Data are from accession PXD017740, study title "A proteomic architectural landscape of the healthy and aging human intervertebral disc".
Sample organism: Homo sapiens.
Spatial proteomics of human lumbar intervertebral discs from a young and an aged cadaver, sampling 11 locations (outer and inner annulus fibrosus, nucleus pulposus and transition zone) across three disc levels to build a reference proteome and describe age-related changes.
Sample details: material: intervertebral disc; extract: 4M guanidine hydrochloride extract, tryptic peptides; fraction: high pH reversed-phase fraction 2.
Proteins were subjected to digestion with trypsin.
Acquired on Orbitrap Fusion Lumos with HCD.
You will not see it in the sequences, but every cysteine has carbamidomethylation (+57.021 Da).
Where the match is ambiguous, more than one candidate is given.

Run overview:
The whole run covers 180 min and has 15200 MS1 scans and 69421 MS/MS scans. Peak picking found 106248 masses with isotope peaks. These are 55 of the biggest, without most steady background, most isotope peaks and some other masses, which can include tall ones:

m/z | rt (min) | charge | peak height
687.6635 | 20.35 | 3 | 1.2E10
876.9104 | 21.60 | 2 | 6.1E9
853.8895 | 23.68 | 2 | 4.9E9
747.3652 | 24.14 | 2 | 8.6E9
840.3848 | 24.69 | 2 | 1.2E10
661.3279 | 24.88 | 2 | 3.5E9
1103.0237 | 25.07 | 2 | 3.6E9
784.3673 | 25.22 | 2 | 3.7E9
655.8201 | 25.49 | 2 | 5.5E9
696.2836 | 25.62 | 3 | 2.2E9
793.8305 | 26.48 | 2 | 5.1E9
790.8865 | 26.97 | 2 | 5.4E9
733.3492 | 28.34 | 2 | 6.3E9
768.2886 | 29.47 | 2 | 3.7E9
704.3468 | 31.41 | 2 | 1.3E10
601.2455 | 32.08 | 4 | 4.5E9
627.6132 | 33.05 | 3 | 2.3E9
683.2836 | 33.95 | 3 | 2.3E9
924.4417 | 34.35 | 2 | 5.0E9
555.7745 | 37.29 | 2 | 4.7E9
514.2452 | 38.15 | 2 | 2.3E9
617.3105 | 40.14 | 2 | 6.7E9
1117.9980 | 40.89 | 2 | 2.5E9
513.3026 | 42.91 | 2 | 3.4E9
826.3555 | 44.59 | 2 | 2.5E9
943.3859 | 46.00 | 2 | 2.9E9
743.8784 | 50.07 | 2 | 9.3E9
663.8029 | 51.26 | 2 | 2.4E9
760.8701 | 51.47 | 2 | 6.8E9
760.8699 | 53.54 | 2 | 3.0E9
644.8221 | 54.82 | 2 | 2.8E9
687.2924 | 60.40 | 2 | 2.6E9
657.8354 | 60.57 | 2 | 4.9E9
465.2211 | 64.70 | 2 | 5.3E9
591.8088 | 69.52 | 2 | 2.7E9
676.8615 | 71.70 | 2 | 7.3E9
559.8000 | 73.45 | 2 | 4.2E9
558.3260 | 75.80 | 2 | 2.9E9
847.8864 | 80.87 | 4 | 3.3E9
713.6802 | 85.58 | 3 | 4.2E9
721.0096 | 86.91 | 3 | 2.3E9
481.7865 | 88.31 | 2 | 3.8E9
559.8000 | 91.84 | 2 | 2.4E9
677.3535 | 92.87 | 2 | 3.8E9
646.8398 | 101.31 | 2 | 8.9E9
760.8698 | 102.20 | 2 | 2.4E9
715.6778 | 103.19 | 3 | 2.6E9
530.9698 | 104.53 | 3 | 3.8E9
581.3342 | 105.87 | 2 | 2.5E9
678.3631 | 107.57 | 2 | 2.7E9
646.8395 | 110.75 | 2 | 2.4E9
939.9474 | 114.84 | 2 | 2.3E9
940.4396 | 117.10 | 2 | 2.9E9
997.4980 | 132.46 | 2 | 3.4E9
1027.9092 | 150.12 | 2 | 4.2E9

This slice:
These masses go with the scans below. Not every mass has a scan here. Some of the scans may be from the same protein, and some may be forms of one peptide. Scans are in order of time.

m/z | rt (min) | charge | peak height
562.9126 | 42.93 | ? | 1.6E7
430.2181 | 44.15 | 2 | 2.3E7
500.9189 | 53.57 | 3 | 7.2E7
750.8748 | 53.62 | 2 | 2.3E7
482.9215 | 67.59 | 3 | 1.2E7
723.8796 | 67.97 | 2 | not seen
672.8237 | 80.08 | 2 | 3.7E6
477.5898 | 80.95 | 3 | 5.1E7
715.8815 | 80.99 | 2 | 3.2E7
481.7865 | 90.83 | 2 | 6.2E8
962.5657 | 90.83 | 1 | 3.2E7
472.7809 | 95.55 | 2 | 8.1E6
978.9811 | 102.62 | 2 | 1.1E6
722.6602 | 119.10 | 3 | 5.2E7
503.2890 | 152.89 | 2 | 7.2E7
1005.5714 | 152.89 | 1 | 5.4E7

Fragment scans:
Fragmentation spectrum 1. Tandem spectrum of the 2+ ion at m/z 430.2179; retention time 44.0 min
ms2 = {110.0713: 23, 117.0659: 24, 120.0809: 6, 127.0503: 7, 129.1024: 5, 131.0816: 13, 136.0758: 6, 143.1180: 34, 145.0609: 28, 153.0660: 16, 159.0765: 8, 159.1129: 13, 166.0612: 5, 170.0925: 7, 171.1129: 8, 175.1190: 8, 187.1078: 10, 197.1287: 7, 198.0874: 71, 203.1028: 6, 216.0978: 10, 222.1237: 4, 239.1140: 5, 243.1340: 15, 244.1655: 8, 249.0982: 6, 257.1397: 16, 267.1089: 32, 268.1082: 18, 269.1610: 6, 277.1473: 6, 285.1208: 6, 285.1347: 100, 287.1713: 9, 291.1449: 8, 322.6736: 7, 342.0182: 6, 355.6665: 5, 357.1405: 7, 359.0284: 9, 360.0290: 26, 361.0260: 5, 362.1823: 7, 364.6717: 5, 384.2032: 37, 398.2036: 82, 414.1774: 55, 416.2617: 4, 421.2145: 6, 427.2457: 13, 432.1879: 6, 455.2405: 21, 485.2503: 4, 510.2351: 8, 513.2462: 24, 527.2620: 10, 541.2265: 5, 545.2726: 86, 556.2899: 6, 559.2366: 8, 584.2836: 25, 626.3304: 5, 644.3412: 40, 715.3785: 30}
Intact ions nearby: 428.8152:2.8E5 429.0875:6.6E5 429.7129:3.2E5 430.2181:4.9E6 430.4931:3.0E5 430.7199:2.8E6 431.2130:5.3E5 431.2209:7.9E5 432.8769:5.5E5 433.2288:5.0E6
Peak assignments:
110.0713 → imm H
117.0659 → a2
120.0809 → imm F
127.0503 → b2-18
131.0816 → int(SA-28)
143.1180 → int(AV-28)
145.0609 → b2
159.0765 → int(SA)
171.1129 → int(AV)
198.0874 → b3-18
216.0978 → b3
239.1140 → int(HE-28)
243.1340 → y2-18
249.0982 → int(HE-18)
257.1397 → int(FH-28)
267.1089 → int(HE)
285.1347 → int(FH)
291.1449 → b6-18^2+
322.6736 → y5^2+
355.6665 → b7-18^2+
364.6717 → b7^2+
384.2032 → int(VFH)
398.2036 → y3
414.1774 → int(FHE)
421.2145 → p-18^2+
455.2405 → int(AVFH)
513.2462 → int(VFHE)
527.2620 → y4-18
545.2726 → y4
626.3304 → y5-18
644.3412 → y5
715.3785 → y6
Sequence: GSAVFHEI [0.98]

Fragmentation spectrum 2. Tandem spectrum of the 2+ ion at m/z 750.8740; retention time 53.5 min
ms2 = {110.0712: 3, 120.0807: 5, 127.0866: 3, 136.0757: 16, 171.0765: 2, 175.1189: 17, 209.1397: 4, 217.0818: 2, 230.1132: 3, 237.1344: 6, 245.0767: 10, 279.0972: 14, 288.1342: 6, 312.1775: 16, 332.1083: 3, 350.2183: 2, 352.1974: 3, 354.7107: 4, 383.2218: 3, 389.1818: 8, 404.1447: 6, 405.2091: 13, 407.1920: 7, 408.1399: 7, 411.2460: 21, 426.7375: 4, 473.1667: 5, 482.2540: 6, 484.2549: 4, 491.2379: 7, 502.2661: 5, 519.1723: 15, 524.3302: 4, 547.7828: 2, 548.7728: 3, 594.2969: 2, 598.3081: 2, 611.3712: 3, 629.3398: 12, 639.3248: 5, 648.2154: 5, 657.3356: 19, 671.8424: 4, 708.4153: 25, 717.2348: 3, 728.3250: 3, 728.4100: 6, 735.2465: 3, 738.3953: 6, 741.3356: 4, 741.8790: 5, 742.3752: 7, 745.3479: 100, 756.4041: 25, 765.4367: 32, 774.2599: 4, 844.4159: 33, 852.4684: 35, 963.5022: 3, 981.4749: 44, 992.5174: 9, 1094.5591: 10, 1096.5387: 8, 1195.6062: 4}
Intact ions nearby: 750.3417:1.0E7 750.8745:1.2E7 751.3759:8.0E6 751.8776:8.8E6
Peak assignments:
110.0712 → imm H
120.0807 → imm F
175.1189 → y1
209.1397 → int(HV-28)
217.0818 → int(DT)
237.1344 → int(HV)
288.1342 → b3-18
350.2183 → int(LHV)
352.1974 → int(TLH)
389.1818 → b4-18
405.2091 → y3
407.1920 → b4
482.2540 → b9-18^2+
491.2379 → y8^2+
502.2661 → b5-18
547.7828 → y9^2+
548.7728 → b10^2+
598.3081 → y10^2+
629.3398 → a6
639.3248 → b6-18
657.3356 → b6
671.8424 → y11^2+
728.3250 → y6-17
728.4100 → a7
738.3953 → b7-18
745.3479 → y6
756.4041 → b7
844.4159 → y7
963.5022 → b9-18
981.4749 → y8
1094.5591 → y9
1096.5387 → b10
1195.6062 → y10
Sequence: GTFTLHVPQDTER [0.99]

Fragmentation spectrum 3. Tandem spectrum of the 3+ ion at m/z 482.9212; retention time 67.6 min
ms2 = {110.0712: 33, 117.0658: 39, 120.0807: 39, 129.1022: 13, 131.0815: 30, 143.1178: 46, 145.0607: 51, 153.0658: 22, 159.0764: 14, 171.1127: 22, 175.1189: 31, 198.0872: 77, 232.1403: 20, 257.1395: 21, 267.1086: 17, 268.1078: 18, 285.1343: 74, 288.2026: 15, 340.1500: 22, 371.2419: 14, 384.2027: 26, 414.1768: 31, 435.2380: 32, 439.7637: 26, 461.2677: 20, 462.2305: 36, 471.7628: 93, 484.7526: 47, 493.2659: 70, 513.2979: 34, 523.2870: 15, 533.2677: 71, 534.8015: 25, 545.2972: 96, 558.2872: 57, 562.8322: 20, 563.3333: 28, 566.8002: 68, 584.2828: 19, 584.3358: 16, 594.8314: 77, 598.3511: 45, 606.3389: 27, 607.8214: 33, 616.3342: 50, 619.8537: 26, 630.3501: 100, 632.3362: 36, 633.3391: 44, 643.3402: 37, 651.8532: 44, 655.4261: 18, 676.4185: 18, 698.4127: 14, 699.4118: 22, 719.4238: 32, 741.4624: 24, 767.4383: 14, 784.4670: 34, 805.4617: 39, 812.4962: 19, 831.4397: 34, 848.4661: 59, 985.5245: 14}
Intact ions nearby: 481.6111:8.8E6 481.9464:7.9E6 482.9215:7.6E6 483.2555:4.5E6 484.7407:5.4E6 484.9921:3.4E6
Relative to scan 1, the neutral mass is about 587.32 Da heavier. The peaks in common include scan 1's b2. Moved by the same mass, divided by the ion's charge: scan 1's y3 to 985.5245 (y7 here), y5^2+ to 616.3342 (y9^2+ here).
Peak assignments:
110.0712 → imm H
117.0658 → a2
120.0807 → imm F
131.0815 → int(SA-28)
143.1178 → int(AV-28)
145.0607 → b2
159.0764 → int(SA)
171.1127 → int(AV)
175.1189 → y1
198.0872 → b3-18
257.1395 → int(FH-28)
267.1086 → int(HE)
285.1343 → int(FH)
288.2026 → y2
371.2419 → y3-64
384.2027 → int(VFH)
414.1768 → int(FHE)
435.2380 → y3
461.2677 → y7-64^2+
462.2305 → b5
484.7526 → y7-17^2+
493.2659 → y7^2+
534.8015 → y8-64^2+
558.2872 → y8-17^2+
566.8002 → y8^2+
584.3358 → y9-64^2+
606.3389 → y4
607.8214 → y9-17^2+
616.3342 → y9^2+
619.8537 → y10-64^2+
643.3402 → y10-17^2+
651.8532 → y10^2+
655.4261 → y5-64
719.4238 → y5
784.4670 → y6-64
831.4397 → y6-17
848.4661 → y6
985.5245 → y7
Sequence: GSAVFHEIK[+43.0058]M[+15.9949]LR [0.75]; or other [0.25]

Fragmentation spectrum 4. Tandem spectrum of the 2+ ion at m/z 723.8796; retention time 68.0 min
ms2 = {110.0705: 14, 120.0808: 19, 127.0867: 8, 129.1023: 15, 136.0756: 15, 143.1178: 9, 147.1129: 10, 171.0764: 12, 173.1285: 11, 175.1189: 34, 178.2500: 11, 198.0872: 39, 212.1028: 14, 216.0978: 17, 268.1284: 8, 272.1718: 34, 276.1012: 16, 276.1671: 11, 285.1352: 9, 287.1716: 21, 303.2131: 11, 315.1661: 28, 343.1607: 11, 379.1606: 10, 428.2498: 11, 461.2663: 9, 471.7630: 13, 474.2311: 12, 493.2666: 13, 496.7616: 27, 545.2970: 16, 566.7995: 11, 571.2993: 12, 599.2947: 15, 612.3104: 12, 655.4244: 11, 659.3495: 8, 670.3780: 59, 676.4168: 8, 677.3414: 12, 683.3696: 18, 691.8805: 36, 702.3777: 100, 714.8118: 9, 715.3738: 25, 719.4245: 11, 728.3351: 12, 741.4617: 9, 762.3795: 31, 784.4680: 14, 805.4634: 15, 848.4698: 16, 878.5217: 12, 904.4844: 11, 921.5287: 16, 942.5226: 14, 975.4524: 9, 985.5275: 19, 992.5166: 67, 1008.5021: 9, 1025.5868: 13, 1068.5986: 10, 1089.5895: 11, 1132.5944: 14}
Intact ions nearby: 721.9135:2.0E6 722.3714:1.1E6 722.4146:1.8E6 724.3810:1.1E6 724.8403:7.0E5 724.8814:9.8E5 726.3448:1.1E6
Relative to scan 1, the neutral mass is about 587.32 Da heavier. Shared peaks include that scan's b3. Shifted by that mass: that scan's y3 to 985.5275 (y7 here), y4 to 1132.5944 (y8 here).
Peak assignments:
110.0705 → imm H
120.0808 → imm F
175.1189 → y1
198.0872 → b3-18
216.0978 → b3
287.1716 → a4
315.1661 → b4
461.2663 → y7-64^2+
493.2666 → y7^2+
566.7995 → y8^2+
571.2993 → a6
599.2947 → b6
655.4244 → y5-64
691.8805 → p-64^2+
715.3738 → p-17^2+
719.4245 → y5
728.3351 → b7
784.4680 → y6-64
848.4698 → y6
921.5287 → y7-64
985.5275 → y7
1068.5986 → y8-64
1132.5944 → y8
Sequence: GSAVFHEIK[+43.0058]M[+15.9949]LR [0.90]

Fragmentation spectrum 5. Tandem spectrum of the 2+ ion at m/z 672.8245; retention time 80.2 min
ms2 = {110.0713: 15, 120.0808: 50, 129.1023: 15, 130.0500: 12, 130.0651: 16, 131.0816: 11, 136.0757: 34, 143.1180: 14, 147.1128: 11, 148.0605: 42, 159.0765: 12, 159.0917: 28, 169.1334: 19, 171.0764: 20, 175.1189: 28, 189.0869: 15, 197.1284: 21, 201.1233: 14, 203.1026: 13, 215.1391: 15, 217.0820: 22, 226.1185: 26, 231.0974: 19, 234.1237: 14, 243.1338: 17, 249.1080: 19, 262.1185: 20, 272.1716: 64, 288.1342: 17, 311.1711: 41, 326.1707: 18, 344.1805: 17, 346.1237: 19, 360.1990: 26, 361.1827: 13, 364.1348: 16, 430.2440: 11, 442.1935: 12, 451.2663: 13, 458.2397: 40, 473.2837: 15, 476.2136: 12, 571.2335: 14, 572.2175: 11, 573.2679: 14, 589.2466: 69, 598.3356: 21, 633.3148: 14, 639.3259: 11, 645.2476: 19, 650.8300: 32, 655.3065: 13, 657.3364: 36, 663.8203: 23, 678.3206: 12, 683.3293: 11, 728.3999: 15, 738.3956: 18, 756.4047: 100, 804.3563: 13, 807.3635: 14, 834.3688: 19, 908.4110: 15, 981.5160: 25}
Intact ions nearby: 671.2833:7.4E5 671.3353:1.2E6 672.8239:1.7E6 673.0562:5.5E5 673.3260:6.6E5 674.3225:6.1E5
Compared with scan 2, the neutral mass is about 156.10 Da lighter. Shared peaks include scan 2's b6 and b7. Moved by the same mass: scan 2's y3 to 249.1080 (y2 here), y6 to 589.2466 (y5 here).
Peak assignments:
110.0713 → imm H
120.0808 → imm F
130.0500 → y1-18
131.0816 → a2
148.0605 → y1
159.0765 → b2
231.0974 → y2-18
249.1080 → y2
288.1342 → b3-18
346.1237 → y3-18
364.1348 → y3
442.1935 → int(PQDT)
451.2663 → int(TLHV)
571.2335 → y5-18
572.2175 → y5-17
589.2466 → y5
639.3259 → b6-18
657.3364 → b6
663.8203 → p-18^2+
738.3956 → b7-18
756.4047 → b7
807.3635 → y7-18
981.5160 → b9
Sequence: GTFTLHVPQDTE [0.99]

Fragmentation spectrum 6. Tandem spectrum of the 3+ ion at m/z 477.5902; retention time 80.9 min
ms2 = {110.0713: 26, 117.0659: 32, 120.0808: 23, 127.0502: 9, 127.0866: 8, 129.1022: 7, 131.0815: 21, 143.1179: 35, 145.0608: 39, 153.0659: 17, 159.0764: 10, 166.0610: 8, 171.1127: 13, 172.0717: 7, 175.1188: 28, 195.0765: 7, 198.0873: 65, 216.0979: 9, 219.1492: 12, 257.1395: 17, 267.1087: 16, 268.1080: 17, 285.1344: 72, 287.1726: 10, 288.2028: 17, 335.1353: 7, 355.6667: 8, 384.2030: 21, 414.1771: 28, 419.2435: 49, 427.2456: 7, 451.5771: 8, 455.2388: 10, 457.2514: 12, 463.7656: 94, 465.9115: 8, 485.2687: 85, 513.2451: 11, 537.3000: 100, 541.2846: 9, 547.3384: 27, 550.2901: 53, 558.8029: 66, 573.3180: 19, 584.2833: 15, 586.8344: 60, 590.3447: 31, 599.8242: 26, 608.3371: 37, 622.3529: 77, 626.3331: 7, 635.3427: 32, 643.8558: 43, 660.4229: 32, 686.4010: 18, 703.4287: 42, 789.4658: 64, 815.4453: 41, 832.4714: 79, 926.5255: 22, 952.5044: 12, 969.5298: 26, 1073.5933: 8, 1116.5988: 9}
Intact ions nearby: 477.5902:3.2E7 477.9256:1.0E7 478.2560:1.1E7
Against scan 4, this peptide measures about 16.00 Da lighter. The peaks in common include that scan's b3 and y1. Shifted by that mass, divided by the ion's charge: that scan's y5 to 703.4287, y6 to 832.4714, y7 to 969.5298, y7^2+ to 485.2687, y8 to 1116.5988.
Peak assignments:
110.0713 → imm H
117.0659 → a2
120.0808 → imm F
127.0502 → b2-18
131.0815 → int(SA-28)
143.1179 → int(AV-28)
145.0608 → b2
159.0764 → int(SA)
171.1127 → int(AV)
175.1188 → y1
198.0873 → b3-18
216.0979 → b3
257.1395 → int(FH-28)
267.1087 → int(HE)
285.1344 → int(FH)
288.2028 → y2
355.6667 → b7-18^2+
384.2030 → int(VFH)
414.1771 → int(FHE)
419.2435 → y3
455.2388 → int(AVFH)
485.2687 → y7^2+
513.2451 → int(VFHE)
550.2901 → y8-17^2+
558.8029 → y8^2+
573.3180 → y4-17
590.3447 → y4
599.8242 → y9-17^2+
608.3371 → y9^2+
635.3427 → y10-17^2+
643.8558 → y10^2+
686.4010 → y5-17
703.4287 → y5
815.4453 → y6-17
832.4714 → y6
952.5044 → y7-17
969.5298 → y7
1116.5988 → y8
Sequence: GSAVFHEIK[+43.0058]MLR [0.90]

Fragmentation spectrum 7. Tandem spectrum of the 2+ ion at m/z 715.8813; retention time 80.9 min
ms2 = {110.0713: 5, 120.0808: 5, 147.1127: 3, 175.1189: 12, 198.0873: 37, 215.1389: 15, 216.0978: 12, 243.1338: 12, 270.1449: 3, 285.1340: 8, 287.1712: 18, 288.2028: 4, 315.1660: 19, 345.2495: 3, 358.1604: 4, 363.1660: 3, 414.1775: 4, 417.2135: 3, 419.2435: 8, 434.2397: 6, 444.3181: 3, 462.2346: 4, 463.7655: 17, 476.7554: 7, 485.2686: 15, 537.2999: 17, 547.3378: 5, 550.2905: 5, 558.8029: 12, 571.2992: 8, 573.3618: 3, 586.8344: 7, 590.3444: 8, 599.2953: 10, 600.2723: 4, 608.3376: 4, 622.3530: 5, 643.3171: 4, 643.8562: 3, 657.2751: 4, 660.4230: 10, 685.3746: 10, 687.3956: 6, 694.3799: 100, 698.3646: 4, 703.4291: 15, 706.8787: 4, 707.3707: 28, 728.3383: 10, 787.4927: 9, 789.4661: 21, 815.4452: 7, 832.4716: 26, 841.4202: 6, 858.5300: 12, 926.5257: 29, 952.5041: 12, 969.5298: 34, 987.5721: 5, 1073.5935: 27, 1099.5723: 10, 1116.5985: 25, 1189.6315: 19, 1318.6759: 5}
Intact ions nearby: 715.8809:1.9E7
Same neutral mass as scan 6, at another charge and at about the same time. The peaks in common include that scan's y5, y6, y7, y7^2+, y8, y8^2+, y9^2+ and y10^2+.
Peak assignments:
110.0713 → imm H
120.0808 → imm F
175.1189 → y1
198.0873 → b3-18
215.1389 → int(EI-28)
216.0978 → b3
243.1338 → int(EI)
285.1340 → int(FH)
287.1712 → a4
288.2028 → y2
315.1660 → b4
414.1775 → int(FHE)
419.2435 → y3
434.2397 → a5
462.2346 → b5
476.7554 → y7-17^2+
485.2686 → y7^2+
550.2905 → y8-17^2+
558.8029 → y8^2+
571.2992 → a6
590.3444 → y4
599.2953 → b6
608.3376 → y9^2+
643.8562 → y10^2+
703.4291 → y5
706.8787 → p-18^2+
707.3707 → p-17^2+
728.3383 → b7
815.4452 → y6-17
832.4716 → y6
841.4202 → b8
952.5041 → y7-17
969.5298 → y7
1099.5723 → y8-17
1116.5985 → y8
Sequence: GSAVFHEIK[+43.0058]MLR [0.90]

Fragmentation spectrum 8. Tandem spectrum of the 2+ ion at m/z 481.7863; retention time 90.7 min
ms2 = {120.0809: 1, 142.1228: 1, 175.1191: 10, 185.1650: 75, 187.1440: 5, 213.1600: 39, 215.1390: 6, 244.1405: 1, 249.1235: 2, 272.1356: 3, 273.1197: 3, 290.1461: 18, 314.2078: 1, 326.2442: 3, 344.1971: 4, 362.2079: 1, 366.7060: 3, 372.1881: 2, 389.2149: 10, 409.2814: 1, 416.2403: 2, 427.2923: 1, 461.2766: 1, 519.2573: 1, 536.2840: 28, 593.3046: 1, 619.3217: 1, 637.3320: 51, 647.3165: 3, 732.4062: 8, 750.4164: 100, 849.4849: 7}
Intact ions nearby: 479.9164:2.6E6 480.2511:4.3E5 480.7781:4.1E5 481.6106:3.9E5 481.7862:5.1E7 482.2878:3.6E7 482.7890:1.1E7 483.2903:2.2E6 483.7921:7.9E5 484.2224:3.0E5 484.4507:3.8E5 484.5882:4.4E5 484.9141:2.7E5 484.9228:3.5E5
Peak assignments:
120.0809 → imm F
175.1191 → y1
185.1650 → a2
187.1440 → int(LT-28)
213.1600 → b2
215.1390 → int(LT)
249.1235 → int(TF)
272.1356 → y2-18
273.1197 → y2-17
290.1461 → y2
314.2078 → int(VLT)
326.2442 → b3
344.1971 → int(LTF-18)
362.2079 → int(LTF)
366.7060 → y6-18^2+
372.1881 → y3-17
389.2149 → y3
409.2814 → b4-18
416.2403 → y7-18^2+
427.2923 → b4
461.2766 → int(VLTF)
519.2573 → y4-17
536.2840 → y4
619.3217 → y5-18
637.3320 → y5
732.4062 → y6-18
750.4164 → y6
849.4849 → y7
Sequence: LVLTFVDR [0.99]

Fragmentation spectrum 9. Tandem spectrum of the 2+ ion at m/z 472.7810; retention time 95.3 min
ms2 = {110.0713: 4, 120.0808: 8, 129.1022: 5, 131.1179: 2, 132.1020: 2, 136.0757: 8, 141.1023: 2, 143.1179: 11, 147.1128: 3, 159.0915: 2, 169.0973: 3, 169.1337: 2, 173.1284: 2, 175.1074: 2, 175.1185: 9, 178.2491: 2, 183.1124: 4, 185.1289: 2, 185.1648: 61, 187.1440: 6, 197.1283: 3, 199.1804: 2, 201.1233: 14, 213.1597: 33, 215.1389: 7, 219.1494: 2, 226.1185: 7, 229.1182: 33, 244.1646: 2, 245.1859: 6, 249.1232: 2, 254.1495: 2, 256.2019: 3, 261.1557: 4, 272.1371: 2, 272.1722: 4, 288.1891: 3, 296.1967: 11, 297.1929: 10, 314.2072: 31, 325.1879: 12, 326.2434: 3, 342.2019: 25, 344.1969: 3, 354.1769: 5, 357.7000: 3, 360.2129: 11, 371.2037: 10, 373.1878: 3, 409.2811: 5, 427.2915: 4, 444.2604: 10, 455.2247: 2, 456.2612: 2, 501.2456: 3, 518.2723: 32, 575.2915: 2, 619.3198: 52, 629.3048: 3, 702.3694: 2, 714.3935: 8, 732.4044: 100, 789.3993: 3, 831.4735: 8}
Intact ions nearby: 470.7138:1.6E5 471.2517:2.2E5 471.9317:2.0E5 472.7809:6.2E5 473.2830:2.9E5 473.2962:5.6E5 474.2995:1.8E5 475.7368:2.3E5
Against scan 8, this peptide measures about 18.01 Da lighter. Shared peaks include that scan's b2, b3, b4 and y1. Moved by the same mass: that scan's y2 to 272.1371, y3 to 371.2037, y4 to 518.2723, y5 to 619.3198, y6 to 732.4044.
Peak assignments:
120.0808 → imm F
175.1185 → y1
185.1648 → a2
187.1440 → int(LT-28)
197.1283 → int(LT-18)
213.1597 → b2
215.1389 → int(LT)
249.1232 → int(TF)
272.1371 → y2
296.1967 → int(VLT-18)
314.2072 → int(VLT)
326.2434 → b3
354.1769 → y3-17
357.7000 → y6-18^2+
371.2037 → y3
409.2811 → b4-18
427.2915 → b4
501.2456 → y4-17
518.2723 → y4
619.3198 → y5
714.3935 → y6-18
732.4044 → y6
831.4735 → y7
Sequence: LVLTFVD[-18.0106]R [0.90]

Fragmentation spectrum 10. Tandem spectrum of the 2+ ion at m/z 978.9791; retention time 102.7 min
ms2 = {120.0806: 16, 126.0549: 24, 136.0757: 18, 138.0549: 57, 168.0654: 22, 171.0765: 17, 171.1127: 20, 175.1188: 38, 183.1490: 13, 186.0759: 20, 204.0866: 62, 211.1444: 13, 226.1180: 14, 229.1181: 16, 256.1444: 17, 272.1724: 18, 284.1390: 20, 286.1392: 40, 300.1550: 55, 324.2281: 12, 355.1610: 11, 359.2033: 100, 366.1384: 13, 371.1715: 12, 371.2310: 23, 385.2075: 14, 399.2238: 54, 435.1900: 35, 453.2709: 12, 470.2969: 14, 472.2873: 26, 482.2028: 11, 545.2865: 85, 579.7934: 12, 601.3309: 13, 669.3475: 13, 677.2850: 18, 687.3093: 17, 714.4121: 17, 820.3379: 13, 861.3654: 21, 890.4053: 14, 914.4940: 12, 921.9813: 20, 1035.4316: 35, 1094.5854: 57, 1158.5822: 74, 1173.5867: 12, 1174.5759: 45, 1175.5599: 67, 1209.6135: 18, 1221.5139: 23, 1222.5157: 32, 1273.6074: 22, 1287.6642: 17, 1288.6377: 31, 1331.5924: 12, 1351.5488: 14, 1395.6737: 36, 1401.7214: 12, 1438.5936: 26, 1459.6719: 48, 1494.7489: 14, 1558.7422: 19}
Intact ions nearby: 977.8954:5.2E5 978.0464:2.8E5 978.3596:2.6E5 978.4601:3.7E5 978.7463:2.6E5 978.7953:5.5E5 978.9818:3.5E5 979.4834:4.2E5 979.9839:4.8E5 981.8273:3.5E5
Peak assignments:
171.1127 → b2
175.1188 → y1
286.1392 → int(GEV)
300.1550 → b3
359.2033 → y3
371.2310 → a4
385.2075 → int(GEVV)
399.2238 → b4
453.2709 → int(LEIP)
472.2873 → y4
579.7934 → y10^2+
601.3309 → y5
714.4121 → y6
914.4940 → y8
1094.5854 → y10-64
1158.5822 → y10
1209.6135 → y11-64
1273.6074 → y11
1395.6737 → y13-64
1459.6719 → y13
1494.7489 → y14-64
1558.7422 → y14
Sequence: LGEVVGEDPM[+15.9949]AELEIPSR [0.85]; or LGEVVGEDP[+15.9949]MAELEIPSR [0.15]
The doubt is over which residue is modified.

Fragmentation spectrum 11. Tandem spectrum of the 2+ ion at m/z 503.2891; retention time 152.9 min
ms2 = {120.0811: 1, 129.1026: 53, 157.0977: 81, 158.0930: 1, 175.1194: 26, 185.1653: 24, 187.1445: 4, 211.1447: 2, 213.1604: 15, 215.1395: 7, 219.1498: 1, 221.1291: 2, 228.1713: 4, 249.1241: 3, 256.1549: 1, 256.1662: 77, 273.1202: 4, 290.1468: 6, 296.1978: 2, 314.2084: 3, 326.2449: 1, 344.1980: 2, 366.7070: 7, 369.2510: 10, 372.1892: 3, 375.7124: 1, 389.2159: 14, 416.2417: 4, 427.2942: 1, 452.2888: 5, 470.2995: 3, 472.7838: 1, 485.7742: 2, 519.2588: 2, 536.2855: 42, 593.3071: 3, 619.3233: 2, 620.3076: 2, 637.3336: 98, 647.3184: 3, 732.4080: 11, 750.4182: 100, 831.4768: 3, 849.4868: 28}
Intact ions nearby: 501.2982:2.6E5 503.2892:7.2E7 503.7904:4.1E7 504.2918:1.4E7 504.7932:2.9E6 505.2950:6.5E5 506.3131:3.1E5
Against scan 8, this peptide measures about 43.01 Da heavier. The peaks in common include that scan's y1, y2, y3, y4, y5, y6 and y7. Shifted by that mass: scan 8's b2 to 256.1662, b3 to 369.2510, b4 to 470.2995.
Peak assignments:
120.0811 → imm F
129.1026 → a1
157.0977 → b1
158.0930 → y1-17
175.1194 → y1
185.1653 → int(VL-28)
187.1445 → int(LT-28)
213.1604 → int(VL)
215.1395 → int(LT)
221.1291 → int(TF-28)
228.1713 → a2
249.1241 → int(TF)
256.1662 → b2
273.1202 → y2-17
290.1468 → y2
296.1978 → int(VLT-18)
314.2084 → int(VLT)
366.7070 → y6-18^2+
369.2510 → b3
372.1892 → y3-17
375.7124 → y6^2+
389.2159 → y3
416.2417 → y7-18^2+
452.2888 → b4-18
470.2995 → b4
519.2588 → y4-17
536.2855 → y4
619.3233 → y5-18
620.3076 → y5-17
637.3336 → y5
732.4080 → y6-18
750.4182 → y6
849.4868 → y7
Sequence: [+43.0058]-LVLTFVDR [0.90]

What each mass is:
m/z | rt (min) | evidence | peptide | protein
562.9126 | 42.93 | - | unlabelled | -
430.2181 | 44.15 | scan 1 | GSAVFHEI | CILP
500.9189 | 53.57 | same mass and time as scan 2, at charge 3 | GTFTLHVPQDTER | CILP
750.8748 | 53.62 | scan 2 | GTFTLHVPQDTER | CILP
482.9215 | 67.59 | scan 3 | GSAVFHEIK[+43.0058]M[+15.9949]LR (uncertain) | CILP, if the peptide is right
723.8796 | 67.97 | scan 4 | GSAVFHEIK[+43.0058]M[+15.9949]LR | CILP
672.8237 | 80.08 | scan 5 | GTFTLHVPQDTE | CILP
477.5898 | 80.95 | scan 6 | GSAVFHEIK[+43.0058]MLR | CILP
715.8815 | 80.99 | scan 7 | GSAVFHEIK[+43.0058]MLR | CILP
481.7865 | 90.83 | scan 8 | LVLTFVDR | CILP
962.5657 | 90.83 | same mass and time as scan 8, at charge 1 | LVLTFVDR | CILP
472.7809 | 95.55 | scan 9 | LVLTFVD[-18.0106]R | CILP
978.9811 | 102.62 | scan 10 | LGEVVGEDPM[+15.9949]AELEIPSR (site uncertain) | CILP
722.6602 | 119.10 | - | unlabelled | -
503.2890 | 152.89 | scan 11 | [+43.0058]-LVLTFVDR | CILP
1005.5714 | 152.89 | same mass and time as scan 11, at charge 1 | [+43.0058]-LVLTFVDR | CILP

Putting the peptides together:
- Scans 1, 2, 4, 5, 6, 7, 8, 9, 10 and 11: 6 peptides of Cartilage intermediate layer protein 1 (CILP, O75339). These scans cover residues 524-544, 561-572 and 589-606 of its 1184 residues. Scan 3 may belong here too.